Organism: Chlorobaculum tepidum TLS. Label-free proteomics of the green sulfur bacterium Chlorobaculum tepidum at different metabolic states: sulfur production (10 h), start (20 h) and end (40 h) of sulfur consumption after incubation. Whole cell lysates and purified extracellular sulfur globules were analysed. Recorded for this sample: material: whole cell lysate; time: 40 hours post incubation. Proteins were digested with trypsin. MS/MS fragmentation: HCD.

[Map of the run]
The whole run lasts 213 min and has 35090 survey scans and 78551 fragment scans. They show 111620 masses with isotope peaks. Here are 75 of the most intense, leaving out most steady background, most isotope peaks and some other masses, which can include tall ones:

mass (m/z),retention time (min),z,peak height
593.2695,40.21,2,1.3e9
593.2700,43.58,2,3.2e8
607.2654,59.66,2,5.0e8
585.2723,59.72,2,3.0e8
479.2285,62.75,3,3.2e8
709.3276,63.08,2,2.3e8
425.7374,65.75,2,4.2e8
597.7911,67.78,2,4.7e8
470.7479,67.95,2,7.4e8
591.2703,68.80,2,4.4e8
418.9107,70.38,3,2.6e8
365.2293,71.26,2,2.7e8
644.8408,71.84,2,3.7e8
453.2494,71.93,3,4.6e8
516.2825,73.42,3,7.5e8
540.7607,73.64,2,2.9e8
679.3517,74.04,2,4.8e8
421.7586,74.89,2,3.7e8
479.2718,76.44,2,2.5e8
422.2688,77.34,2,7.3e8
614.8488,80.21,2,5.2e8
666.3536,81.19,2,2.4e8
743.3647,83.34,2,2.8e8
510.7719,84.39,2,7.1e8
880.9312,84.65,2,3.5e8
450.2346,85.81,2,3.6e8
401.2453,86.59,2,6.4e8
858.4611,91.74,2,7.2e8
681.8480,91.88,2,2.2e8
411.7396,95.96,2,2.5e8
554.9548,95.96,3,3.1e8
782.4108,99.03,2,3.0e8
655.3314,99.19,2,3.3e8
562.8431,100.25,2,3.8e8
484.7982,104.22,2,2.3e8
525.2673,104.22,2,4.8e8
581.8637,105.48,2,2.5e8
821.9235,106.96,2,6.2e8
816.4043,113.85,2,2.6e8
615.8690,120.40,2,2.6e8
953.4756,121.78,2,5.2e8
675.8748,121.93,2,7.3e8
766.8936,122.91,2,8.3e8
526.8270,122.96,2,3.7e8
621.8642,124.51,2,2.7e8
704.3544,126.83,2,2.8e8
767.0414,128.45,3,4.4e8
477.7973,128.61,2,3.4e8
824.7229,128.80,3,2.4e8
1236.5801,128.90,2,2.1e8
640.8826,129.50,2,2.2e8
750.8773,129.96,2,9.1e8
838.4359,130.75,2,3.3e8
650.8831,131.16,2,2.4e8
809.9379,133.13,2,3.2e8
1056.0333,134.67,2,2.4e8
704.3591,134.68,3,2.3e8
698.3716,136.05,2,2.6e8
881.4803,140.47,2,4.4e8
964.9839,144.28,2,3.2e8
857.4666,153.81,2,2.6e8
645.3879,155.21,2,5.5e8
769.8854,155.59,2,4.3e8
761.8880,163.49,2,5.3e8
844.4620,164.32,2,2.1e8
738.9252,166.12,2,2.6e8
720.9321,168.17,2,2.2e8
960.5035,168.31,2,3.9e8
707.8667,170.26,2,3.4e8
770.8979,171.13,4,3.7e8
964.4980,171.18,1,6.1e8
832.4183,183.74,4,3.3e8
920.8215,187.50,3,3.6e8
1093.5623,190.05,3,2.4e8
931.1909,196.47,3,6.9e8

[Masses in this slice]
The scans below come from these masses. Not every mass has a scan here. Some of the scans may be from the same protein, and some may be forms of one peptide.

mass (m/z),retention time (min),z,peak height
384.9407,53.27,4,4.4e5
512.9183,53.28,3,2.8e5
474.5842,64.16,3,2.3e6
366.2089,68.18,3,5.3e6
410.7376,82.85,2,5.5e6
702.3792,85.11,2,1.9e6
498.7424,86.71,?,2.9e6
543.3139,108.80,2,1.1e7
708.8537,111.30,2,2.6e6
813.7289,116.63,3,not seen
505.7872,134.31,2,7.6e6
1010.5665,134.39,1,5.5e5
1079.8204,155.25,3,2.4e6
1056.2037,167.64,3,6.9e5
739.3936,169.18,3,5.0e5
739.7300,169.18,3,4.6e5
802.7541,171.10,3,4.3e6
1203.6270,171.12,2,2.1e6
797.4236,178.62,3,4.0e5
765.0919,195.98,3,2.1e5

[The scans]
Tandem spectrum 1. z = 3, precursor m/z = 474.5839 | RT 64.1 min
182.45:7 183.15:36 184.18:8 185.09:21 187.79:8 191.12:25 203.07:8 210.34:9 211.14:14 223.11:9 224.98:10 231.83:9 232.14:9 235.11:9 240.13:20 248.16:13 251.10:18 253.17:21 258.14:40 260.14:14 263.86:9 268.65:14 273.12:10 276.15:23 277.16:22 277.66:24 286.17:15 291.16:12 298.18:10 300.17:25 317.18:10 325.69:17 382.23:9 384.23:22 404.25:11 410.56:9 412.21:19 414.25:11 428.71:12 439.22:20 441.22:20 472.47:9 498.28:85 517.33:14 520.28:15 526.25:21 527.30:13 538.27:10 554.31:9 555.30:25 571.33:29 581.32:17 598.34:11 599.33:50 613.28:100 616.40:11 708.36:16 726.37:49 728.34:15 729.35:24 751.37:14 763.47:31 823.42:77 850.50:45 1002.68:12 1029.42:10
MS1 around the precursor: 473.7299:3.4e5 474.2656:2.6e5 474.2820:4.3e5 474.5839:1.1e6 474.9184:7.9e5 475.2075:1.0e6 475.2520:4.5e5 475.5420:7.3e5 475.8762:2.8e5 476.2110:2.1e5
What each peak is:
276.15 → y2
439.22 → y3
526.25 → y4
613.28 → y5
726.37 → y6
823.42 → y7
412.21 → y7^2
384.23 → b3
498.28 → b4
599.33 → b5
300.17 → b5^2
258.14 → y2-H2O
708.36 → y6-H2O
253.17 → b2-NH3
581.32 → b5-H2O
291.16 → b5-H2O^2
571.33 → a5
183.15 → int PL-CO
211.14 → int PL
223.11 → int SY-CO
251.10 → int SY
298.18 → int PLS
Rank 1: IRNNTPLSSYEK, 0.99
Protein: Geranylgeranyl diphosphate reductase (bchP, Q8KAB0)

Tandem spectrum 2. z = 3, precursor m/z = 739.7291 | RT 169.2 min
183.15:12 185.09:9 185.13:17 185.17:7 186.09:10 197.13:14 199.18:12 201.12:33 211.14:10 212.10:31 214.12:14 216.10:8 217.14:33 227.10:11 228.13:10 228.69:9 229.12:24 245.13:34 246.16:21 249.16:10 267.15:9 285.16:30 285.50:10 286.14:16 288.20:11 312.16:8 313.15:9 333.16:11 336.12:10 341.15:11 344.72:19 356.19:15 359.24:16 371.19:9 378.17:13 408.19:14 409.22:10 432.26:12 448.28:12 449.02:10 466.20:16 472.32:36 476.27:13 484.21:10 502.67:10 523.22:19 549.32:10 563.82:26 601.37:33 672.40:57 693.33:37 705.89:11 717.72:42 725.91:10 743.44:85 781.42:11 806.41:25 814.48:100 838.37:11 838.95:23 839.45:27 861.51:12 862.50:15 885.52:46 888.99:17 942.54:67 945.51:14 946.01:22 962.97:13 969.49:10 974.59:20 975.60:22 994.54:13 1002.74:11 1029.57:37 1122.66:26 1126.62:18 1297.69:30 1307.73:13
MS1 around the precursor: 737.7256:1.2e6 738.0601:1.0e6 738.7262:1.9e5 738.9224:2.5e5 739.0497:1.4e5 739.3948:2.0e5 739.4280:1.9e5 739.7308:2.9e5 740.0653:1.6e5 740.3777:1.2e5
What each peak is:
246.16 → y2
359.24 → y3
472.32 → y4
601.37 → y5
672.40 → y6
743.44 → y7
814.48 → y8
885.52 → y9
942.54 → y10
1029.57 → y11
1126.62 → y12
563.82 → y12^2
1297.69 → y15
705.89 → y16^2
245.13 → b2
408.19 → b3
523.22 → b4
693.33 → b6
806.41 → b7
217.14 → a2
185.09 → int PS
185.13 → int AI
212.10 → int GGP
214.12 → int AAA
216.10 → int SGA
228.13 → int IGG
285.16 → int IGGG
286.14 → int DVA
313.15 → int PSGA
378.17 → int YDV
Rank 1: MLYDVAIIGGGPSGAAAAEILAR isolated at M+1, 0.99
Protein: Geranylgeranyl diphosphate reductase (bchP, Q8KAB0)

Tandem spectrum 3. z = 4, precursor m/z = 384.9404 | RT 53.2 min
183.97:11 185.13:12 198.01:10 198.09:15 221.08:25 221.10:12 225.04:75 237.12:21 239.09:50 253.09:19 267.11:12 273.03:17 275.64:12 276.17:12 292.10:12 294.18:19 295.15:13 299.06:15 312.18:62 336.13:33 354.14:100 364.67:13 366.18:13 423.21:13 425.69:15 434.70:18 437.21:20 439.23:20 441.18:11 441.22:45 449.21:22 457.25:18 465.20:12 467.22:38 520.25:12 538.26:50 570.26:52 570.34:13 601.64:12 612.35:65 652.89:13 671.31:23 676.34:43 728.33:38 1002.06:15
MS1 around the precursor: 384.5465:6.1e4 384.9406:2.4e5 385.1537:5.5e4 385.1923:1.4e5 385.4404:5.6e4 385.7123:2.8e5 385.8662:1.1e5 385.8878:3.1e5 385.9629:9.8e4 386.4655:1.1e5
What each peak is:
312.18 → y2
441.22 → y3
570.26 → y4
671.31 → y5
728.33 → y6
364.67 → y6^2
354.14 → b3
467.22 → b4
538.26 → b5
295.15 → y2-NH3
423.21 → y3-H2O
434.70 → y8-H2O^2
336.13 → b3-H2O
449.21 → b4-H2O
520.25 → b5-H2O
439.23 → a4
185.13 → int IA
253.09 → int DH
267.11 → int EH
366.18 → int DHI
437.21 → int DHIA
Rank 1: TDHIAIGTGTEEHR, 0.99
Protein: Geranylgeranyl diphosphate reductase (bchP, Q8KAB0)

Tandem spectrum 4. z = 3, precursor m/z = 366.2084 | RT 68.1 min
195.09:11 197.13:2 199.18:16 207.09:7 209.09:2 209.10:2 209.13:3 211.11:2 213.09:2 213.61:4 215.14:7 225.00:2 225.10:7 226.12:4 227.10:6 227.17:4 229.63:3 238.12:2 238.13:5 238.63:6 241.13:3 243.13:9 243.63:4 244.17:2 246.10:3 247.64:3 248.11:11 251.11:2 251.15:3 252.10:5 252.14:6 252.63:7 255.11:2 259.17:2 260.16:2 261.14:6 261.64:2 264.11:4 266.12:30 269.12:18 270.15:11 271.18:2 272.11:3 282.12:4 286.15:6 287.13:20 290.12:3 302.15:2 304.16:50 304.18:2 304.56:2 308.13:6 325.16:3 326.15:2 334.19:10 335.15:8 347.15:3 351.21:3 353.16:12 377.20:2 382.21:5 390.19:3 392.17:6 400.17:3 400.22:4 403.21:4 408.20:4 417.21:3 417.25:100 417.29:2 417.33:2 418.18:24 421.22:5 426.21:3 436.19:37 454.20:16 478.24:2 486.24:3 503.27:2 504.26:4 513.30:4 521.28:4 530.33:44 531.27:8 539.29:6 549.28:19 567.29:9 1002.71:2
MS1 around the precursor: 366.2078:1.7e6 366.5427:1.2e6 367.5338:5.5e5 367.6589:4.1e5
What each peak is:
304.16 → y2
417.25 → y3
209.13 → y3^2
530.33 → y4
266.12 → b3
353.16 → b4
454.20 → b5
567.29 → b6
286.15 → y2-H2O
287.13 → y2-NH3
400.22 → y3-NH3
513.30 → y4-NH3
248.11 → b3-H2O
335.15 → b4-H2O
436.19 → b5-H2O
549.28 → b6-H2O
238.13 → a3
325.16 → a4
426.21 → a5
539.29 → a6
195.09 → int GH
197.13 → int TI-H2O
199.18 → int IL-CO
207.09 → int HS-H2O
215.14 → int TI
225.10 → int HS
227.17 → int IL
243.13 → int IE
264.11 → int GHS-H2O
282.12 → int GHS
308.13 → int HST-H2O
326.15 → int HST
Rank 1: AGHSTILIER, 0.99
Protein: Geranylgeranyl diphosphate reductase (bchP, Q8KAB0)

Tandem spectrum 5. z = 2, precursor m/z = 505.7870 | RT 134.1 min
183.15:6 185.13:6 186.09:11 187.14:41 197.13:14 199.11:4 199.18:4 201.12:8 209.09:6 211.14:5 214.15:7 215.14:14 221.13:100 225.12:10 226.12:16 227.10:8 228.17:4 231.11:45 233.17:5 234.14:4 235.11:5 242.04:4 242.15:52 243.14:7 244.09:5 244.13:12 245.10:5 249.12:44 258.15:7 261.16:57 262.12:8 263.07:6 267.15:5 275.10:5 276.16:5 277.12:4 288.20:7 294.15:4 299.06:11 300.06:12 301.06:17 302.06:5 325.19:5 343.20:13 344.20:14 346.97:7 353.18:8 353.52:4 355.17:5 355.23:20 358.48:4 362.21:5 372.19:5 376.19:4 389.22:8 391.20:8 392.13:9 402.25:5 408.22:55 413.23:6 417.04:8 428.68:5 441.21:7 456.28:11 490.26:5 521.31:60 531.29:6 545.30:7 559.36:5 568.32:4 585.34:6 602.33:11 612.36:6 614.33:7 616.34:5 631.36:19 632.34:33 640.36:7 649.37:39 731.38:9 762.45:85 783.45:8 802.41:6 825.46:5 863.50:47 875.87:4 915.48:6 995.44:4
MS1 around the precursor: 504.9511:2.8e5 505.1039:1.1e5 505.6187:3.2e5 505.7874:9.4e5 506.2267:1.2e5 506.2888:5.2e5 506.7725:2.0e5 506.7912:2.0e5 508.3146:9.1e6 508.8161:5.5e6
What each peak is:
261.16 → y2
408.22 → y3
521.31 → y4
649.37 → y5
325.19 → y5^2
762.45 → y6
863.50 → y7
249.12 → b2
362.21 → b3
490.26 → b4
243.14 → y2-H2O
244.13 → y2-NH3
391.20 → y3-NH3
632.34 → y5-NH3
231.11 → b2-H2O
344.20 → b3-H2O
585.34 → b5-H2O
221.13 → a2
187.14 → int TL-CO
197.13 → int TL-H2O
214.15 → int LQ-CO
215.14 → int TL
242.15 → int LQ
262.12 → int FN
343.20 → int TLQ
355.23 → int LQL
389.22 → int QLF
456.28 → int TLQL
Rank 1: FTLQLFNK, 0.99
Protein: Geranylgeranyl diphosphate reductase (bchP, Q8KAB0)

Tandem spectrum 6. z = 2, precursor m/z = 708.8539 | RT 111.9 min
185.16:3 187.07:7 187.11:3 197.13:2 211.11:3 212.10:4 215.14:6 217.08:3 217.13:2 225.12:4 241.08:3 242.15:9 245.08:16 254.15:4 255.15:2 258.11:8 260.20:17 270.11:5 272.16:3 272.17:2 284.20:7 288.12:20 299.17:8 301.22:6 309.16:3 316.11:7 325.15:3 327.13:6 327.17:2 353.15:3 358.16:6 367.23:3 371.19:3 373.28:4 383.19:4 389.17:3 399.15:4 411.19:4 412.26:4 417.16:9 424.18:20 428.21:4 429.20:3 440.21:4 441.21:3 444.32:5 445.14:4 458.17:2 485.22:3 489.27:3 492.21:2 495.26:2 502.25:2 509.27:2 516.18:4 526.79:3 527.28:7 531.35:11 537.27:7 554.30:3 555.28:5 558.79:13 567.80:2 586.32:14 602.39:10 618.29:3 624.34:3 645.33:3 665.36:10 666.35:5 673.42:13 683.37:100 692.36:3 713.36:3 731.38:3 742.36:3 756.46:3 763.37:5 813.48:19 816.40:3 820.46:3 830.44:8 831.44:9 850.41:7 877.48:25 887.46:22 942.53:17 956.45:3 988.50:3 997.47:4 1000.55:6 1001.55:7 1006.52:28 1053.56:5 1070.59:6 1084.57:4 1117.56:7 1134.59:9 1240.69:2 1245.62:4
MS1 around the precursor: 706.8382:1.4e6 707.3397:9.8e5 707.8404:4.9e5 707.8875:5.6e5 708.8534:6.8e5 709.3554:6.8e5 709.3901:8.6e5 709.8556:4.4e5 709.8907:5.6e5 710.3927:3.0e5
What each peak is:
260.20 → y2
489.27 → y4
586.32 → y5
683.37 → y6
830.44 → y7
887.46 → y8
1000.55 → y9
288.12 → b3
417.16 → b4
665.36 → y6-H2O
270.11 → b3-H2O
399.15 → b4-H2O
389.17 → a4
309.16 → int PPN
316.11 → int ADE
327.13 → int PND
358.16 → int DEL
424.18 → int PPND
429.20 → int ADEL
440.21 → int PNDL
537.27 → int PPNDL
831.44 → y7 M+1
1001.55 → y9 M+1
Rank 1: TADELGFPPNDLK, 0.99
Protein: Geranylgeranyl diphosphate reductase (bchP, Q8KAB0)
Likely also present: LGLQEGM(ox)AASAIIK, charge 2, m/z 709.39; its peaks: b3 284.20, y3 373.28, b4 412.26, y4 444.32, y5 531.35, y6 602.39, y7 673.42, b8 816.40, y8 820.46, y9 877.48, y10 1006.52, y11 1134.59

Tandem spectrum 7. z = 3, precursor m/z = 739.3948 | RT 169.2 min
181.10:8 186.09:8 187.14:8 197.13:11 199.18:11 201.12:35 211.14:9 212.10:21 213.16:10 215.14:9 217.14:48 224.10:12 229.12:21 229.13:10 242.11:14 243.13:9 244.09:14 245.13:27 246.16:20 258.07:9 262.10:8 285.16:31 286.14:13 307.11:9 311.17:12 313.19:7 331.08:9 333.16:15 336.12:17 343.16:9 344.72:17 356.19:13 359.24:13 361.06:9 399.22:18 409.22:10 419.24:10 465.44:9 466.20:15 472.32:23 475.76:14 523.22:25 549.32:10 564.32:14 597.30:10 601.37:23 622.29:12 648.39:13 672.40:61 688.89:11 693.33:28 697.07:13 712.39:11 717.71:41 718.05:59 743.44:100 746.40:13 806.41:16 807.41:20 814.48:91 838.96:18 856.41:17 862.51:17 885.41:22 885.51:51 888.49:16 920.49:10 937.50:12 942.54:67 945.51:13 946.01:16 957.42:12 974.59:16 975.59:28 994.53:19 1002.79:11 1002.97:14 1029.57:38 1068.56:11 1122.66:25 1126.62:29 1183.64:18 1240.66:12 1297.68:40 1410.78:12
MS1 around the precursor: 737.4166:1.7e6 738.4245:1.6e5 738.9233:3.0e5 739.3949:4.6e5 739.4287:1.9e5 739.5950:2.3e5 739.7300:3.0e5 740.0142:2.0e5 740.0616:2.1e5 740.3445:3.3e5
What each peak is:
246.16 → y2
359.24 → y3
472.32 → y4
601.37 → y5
672.40 → y6
743.44 → y7
814.48 → y8
885.51 → y9
942.54 → y10
1029.57 → y11
1126.62 → y12
1183.64 → y13
1240.66 → y14
1297.68 → y15
1410.78 → y16
245.13 → b2
523.22 → b4
622.29 → b5
693.33 → b6
806.41 → b7
229.13 → y2-NH3
217.14 → a2
212.10 → int GGP
215.14 → int EI-CO
224.10 → int GPS-H2O
242.11 → int GPS
243.13 → int EI
285.16 → int IGGG
286.14 → int DVA
343.16 → int AAAE
399.22 → int DVAI
Rank 1: MLYDVAIIGGGPSGAAAAEILAR, 0.99
Protein: Geranylgeranyl diphosphate reductase (bchP, Q8KAB0)

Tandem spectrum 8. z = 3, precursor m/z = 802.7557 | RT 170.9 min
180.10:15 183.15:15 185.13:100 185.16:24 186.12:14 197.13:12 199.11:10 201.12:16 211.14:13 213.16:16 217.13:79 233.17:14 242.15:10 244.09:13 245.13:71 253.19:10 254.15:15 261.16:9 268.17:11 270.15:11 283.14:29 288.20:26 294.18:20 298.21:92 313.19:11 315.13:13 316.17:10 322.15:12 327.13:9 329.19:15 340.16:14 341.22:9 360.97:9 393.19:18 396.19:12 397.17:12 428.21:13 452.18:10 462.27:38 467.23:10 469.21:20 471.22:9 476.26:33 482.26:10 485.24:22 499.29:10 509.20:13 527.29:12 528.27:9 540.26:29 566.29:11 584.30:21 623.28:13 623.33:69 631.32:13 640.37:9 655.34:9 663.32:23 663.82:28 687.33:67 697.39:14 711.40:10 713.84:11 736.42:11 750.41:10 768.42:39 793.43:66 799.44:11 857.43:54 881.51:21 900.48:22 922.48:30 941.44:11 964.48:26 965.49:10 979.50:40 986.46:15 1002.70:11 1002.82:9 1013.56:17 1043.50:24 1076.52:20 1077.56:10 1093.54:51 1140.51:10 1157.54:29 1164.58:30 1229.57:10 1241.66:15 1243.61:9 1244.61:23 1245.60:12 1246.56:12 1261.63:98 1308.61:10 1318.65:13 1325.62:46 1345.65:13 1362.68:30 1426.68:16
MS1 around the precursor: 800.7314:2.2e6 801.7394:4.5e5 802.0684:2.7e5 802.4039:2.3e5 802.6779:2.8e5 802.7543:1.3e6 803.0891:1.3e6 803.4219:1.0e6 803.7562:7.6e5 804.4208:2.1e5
What each peak is:
322.15 → y2
393.19 → y3
540.26 → y4
687.33 → y5
857.43 → y7
1043.50 → y9
1157.54 → y10
1325.62 → y12
663.32 → y12^2
1426.68 → y13
713.84 → y13^2
185.13 → b2
298.21 → b3
640.37 → b7
711.40 → b8
768.42 → b9
881.51 → b10
329.19 → y3-CH4SO
476.26 → y4-CH4SO
623.33 → y5-CH4SO
736.42 → y6-CH4SO
793.43 → y7-CH4SO
922.48 → y8-CH4SO
979.50 → y9-CH4SO
1093.54 → y10-CH4SO
1140.51 → y10-NH3
1164.58 → y11-CH4SO
1261.63 → y12-CH4SO
1308.61 → y12-NH3
631.32 → y12-CH4SO^2
1362.68 → y13-CH4SO
750.41 → b9-H2O
242.15 → int AGL
244.09 → int GDA
270.15 → int TPA
283.14 → int PAN
313.19 → int AAGL
315.13 → int GDAA
340.16 → int PANG
341.22 → int AGLV
469.21 → int PANGE
663.82 → y12^2 M+1
Rank 1: AILVGDAAGLVTPANGEGIFFAM(ox)R, 0.99
Protein: Geranylgeranyl diphosphate reductase (bchP, Q8KAB0)

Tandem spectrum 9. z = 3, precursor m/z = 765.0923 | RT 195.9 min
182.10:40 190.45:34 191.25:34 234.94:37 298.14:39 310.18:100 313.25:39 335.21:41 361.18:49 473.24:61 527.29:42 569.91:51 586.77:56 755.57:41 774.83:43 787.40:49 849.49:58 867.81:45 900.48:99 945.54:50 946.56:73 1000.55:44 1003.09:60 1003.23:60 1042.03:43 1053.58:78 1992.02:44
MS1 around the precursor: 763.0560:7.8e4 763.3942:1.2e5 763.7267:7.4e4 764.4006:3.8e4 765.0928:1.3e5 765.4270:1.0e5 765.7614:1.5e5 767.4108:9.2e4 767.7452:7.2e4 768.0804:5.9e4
What each peak is:
310.18 → y2
473.24 → y3
787.40 → y6
900.48 → y7
849.49 → b7
1053.58 → b9
527.29 → b9^2
Rank 1: KLYSPIFFGLQVLQSVYYK, 0.90
Protein: Geranylgeranyl diphosphate reductase (bchP, Q8KAB0)

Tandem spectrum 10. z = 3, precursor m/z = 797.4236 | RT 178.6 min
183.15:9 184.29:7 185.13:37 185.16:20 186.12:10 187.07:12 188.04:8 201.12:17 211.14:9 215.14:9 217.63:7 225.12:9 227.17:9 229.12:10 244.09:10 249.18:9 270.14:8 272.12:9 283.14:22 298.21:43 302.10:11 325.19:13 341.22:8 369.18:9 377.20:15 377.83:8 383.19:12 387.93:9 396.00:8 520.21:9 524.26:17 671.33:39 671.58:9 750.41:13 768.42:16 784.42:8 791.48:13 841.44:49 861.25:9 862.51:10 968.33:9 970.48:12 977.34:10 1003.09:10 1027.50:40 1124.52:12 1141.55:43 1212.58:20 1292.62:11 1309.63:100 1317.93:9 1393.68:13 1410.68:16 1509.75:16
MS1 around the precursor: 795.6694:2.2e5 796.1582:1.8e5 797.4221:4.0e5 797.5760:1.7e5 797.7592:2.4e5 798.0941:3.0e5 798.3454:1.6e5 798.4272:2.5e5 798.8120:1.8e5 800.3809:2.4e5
Compared with scan 8, this peptide measures about 16.00 Da lighter. The peaks in common include scan 8's b2, b3 and b9. Moved by the same mass: that scan's y3 to 377.20, y4 to 524.26, y5 to 671.33, y7 to 841.44, y9 to 1027.50.
What each peak is:
377.20 → y3
524.26 → y4
671.33 → y5
784.42 → y6
841.44 → y7
970.48 → y8
1027.50 → y9
1141.55 → y10
1212.58 → y11
1309.63 → y12
1410.68 → y13
1509.75 → y14
185.13 → b2
298.21 → b3
768.42 → b9
1124.52 → y10-NH3
750.41 → b9-H2O
187.07 → int DA
201.12 → int VT
227.17 → int IL
244.09 → int GDA
270.14 → int TPA
272.12 → int VGD
283.14 → int PAN
341.22 → int AGLV
Rank 1: AILVGDAAGLVTPANGEGIFFAMR, 0.99
Protein: Geranylgeranyl diphosphate reductase (bchP, Q8KAB0)

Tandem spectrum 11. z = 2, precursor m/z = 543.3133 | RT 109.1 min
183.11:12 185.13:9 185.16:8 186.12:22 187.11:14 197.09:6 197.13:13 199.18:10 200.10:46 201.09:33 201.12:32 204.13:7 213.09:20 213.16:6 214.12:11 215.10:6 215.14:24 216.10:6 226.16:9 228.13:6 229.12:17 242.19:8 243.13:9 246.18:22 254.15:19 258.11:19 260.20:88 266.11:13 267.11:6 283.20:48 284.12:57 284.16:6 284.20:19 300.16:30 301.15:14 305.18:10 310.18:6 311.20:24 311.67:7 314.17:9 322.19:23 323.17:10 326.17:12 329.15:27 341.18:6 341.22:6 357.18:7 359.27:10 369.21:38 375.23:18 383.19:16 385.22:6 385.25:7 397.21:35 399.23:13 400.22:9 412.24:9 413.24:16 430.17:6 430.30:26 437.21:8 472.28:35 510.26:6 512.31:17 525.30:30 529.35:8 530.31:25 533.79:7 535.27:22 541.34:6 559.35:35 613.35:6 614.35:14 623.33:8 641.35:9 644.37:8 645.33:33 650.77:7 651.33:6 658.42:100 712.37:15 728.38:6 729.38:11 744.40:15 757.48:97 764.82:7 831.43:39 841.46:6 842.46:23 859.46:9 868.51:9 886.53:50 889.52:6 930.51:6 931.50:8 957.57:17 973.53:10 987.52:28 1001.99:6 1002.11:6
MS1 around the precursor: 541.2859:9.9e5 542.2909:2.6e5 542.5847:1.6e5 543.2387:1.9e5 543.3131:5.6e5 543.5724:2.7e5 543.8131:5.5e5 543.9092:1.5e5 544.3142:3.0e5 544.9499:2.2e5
What each peak is:
246.18 → y2
359.27 → y3
430.30 → y4
559.35 → y5
658.42 → y6
757.48 → y7
886.53 → y8
957.57 → y9
200.10 → b3
329.15 → b4
541.34 → y5-H2O
868.51 → y8-H2O
301.15 → a4
258.11 → int GAE
284.20 → int ALV
300.16 → int AEV
314.17 → int EAL
357.18 → int GAEV
399.23 → int AEVV
413.24 → int VEAL
Rank 1: AGAEVVEALVK, 0.99
Protein: Geranylgeranyl diphosphate reductase (bchP, Q8KAB0)

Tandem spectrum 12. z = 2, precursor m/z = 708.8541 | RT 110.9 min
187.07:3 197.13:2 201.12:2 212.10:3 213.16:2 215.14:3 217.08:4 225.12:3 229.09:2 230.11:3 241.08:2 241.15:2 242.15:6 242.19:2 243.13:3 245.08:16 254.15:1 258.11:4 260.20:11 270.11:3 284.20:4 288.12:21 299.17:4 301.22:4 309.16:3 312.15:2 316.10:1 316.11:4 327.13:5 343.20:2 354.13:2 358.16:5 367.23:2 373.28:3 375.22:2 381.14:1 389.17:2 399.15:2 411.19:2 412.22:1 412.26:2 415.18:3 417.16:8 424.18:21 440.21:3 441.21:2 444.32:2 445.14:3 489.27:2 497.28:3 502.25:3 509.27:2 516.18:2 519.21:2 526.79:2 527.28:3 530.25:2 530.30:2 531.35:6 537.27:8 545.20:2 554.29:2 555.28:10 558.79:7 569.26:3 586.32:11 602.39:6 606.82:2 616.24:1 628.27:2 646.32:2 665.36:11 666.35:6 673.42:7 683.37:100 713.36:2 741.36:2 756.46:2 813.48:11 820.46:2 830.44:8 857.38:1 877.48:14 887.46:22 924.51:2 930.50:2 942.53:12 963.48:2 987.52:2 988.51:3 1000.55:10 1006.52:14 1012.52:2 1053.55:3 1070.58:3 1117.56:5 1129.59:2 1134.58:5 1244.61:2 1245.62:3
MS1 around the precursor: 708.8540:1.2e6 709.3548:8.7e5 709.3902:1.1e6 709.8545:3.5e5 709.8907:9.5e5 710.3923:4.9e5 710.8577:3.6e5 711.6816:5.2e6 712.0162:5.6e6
Same precursor as scan 6. Shared peaks include scan 6's b4, y2, y4, y5, y6, y7, y8 and y9.
What each peak is:
260.20 → y2
375.22 → y3
489.27 → y4
586.32 → y5
683.37 → y6
830.44 → y7
887.46 → y8
1000.55 → y9
1129.59 → y10
1244.61 → y11
288.12 → b3
417.16 → b4
530.25 → b5
242.19 → y2-H2O
665.36 → y6-H2O
666.35 → y6-NH3
270.11 → b3-H2O
399.15 → b4-H2O
569.26 → b6-H2O
389.17 → a4
502.25 → a5
187.07 → int AD
212.10 → int PN
215.14 → int EL-CO
217.08 → int DE-CO
225.12 → int EL-H2O
243.13 → int EL
245.08 → int DE
309.16 → int PPN
316.11 → int ADE
327.13 → int PND
358.16 → int DEL
415.18 → int DELG
424.18 → int PPND
440.21 → int PNDL
537.27 → int PPNDL
1245.62 → y11 M+1
Rank 1: TADELGFPPNDLK, 0.99
Protein: Geranylgeranyl diphosphate reductase (bchP, Q8KAB0)
Likely also present: LGLQEGM(ox)AASAIIK, charge 2, m/z 709.39; its peaks: b3 284.20, y3 373.28, b4 412.26, y4 444.32, y5 531.35, y6 602.39, y7 673.42, y8 820.46, y9 877.48, y10 1006.52, y11 1134.58

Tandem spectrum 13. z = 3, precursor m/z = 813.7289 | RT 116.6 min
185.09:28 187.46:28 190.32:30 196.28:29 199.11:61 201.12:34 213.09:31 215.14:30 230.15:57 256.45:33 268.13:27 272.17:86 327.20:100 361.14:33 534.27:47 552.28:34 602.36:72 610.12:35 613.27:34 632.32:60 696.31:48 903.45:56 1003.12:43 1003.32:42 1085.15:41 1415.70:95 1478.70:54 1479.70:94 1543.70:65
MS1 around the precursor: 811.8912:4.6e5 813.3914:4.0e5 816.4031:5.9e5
What each peak is: no assignments
Rank 1: unknown

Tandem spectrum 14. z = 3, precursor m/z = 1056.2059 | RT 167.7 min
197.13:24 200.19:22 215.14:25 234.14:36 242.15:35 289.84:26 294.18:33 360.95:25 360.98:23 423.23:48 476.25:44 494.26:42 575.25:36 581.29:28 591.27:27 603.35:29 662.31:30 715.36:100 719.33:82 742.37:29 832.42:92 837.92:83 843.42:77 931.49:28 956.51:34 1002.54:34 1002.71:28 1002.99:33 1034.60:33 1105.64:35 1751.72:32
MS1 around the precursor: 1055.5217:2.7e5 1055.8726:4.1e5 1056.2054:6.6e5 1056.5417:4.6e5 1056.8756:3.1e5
What each peak is:
234.14 → y2
476.25 → y5
591.27 → y6
662.31 → y7
719.33 → y8
832.42 → y9
931.49 → y10
837.92 → y17^2
603.35 → b5
242.15 → int IGA
294.18 → int PPV
423.23 → int PPVE
494.26 → int PPVEA
581.29 → int PPVEAS
Rank 1: FTLQLFNKEGEALPPVEASYVIGADGANSK isolated at M+1, 0.65 / FTLQLFN(deam)KEGEALPPVEASYVIGADGANSK, 0.25
Deamidation and a 13C precursor both add about 1 Da.
Protein: Geranylgeranyl diphosphate reductase (bchP, Q8KAB0)

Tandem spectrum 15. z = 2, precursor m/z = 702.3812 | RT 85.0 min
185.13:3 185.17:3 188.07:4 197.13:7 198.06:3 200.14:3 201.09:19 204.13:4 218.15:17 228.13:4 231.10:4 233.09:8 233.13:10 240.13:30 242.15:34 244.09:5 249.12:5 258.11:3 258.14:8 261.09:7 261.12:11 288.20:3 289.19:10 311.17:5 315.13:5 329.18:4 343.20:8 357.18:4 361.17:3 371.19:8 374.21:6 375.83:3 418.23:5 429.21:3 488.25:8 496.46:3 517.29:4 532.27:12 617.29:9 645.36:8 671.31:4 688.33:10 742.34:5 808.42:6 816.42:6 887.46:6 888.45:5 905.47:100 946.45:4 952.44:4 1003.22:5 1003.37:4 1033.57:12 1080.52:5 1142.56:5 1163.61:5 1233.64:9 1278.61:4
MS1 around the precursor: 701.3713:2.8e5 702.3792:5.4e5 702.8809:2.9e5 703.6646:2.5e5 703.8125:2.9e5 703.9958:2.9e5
What each peak is:
218.15 → y2
289.19 → y3
418.23 → y4
532.27 → y5
645.36 → y6
808.42 → y7
905.47 → y8
1033.57 → y9
517.29 → y9^2
1233.64 → y11
242.15 → b3
371.19 → b4
200.14 → y2-H2O
887.46 → y8-H2O
888.45 → y8-NH3
343.20 → a4
185.13 → int IA
201.09 → int AE
228.13 → int LN
233.13 → int PY-CO
240.13 → int EK-H2O
244.09 → int NE
258.14 → int EK
261.12 → int PY
311.17 → int AEK-H2O
315.13 → int NEA
329.18 → int AEK
357.18 → int LNE
374.21 → int PYL
488.25 → int PYLN
617.29 → int PYLNE
688.33 → int PYLNEA
Rank 1: GIAEKPYLNEAAK, 0.99
Protein: Geranylgeranyl diphosphate reductase (bchP, Q8KAB0)

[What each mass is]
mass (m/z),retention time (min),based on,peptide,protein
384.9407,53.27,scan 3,TDHIAIGTGTEEHR,bchP
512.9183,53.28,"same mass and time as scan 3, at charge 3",TDHIAIGTGTEEHR,bchP
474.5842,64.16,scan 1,IRNNTPLSSYEK,bchP
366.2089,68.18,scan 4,AGHSTILIER,bchP
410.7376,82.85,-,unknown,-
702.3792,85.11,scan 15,GIAEKPYLNEAAK,bchP
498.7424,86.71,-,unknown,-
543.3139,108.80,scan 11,AGAEVVEALVK,bchP
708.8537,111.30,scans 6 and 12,TADELGFPPNDLK,bchP
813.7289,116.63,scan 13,unknown,-
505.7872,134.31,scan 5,FTLQLFNK,bchP
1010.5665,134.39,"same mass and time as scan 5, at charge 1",FTLQLFNK,bchP
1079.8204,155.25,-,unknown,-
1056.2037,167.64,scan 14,FTLQLFNKEGEALPPVEASYVIGADGANSK isolated at M+1 (uncertain),bchP
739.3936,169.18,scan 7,MLYDVAIIGGGPSGAAAAEILAR,bchP
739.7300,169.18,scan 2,MLYDVAIIGGGPSGAAAAEILAR isolated at M+1,bchP
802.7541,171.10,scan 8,AILVGDAAGLVTPANGEGIFFAM(ox)R,bchP
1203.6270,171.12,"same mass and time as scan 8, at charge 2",AILVGDAAGLVTPANGEGIFFAM(ox)R,bchP
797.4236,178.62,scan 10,AILVGDAAGLVTPANGEGIFFAMR,bchP
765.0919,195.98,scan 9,KLYSPIFFGLQVLQSVYYK,bchP

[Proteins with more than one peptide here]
- Scans 1, 2, 3, 4, 5, 6, 7, 8, 9, 10, 11, 12, 14 and 15: 11 peptides of Geranylgeranyl diphosphate reductase (bchP, Q8KAB0). These scans cover residues 1-33, 105-115, 124-166, 207-220, 235-247, 261-284, 297-308 and 312-330 of its 383 residues.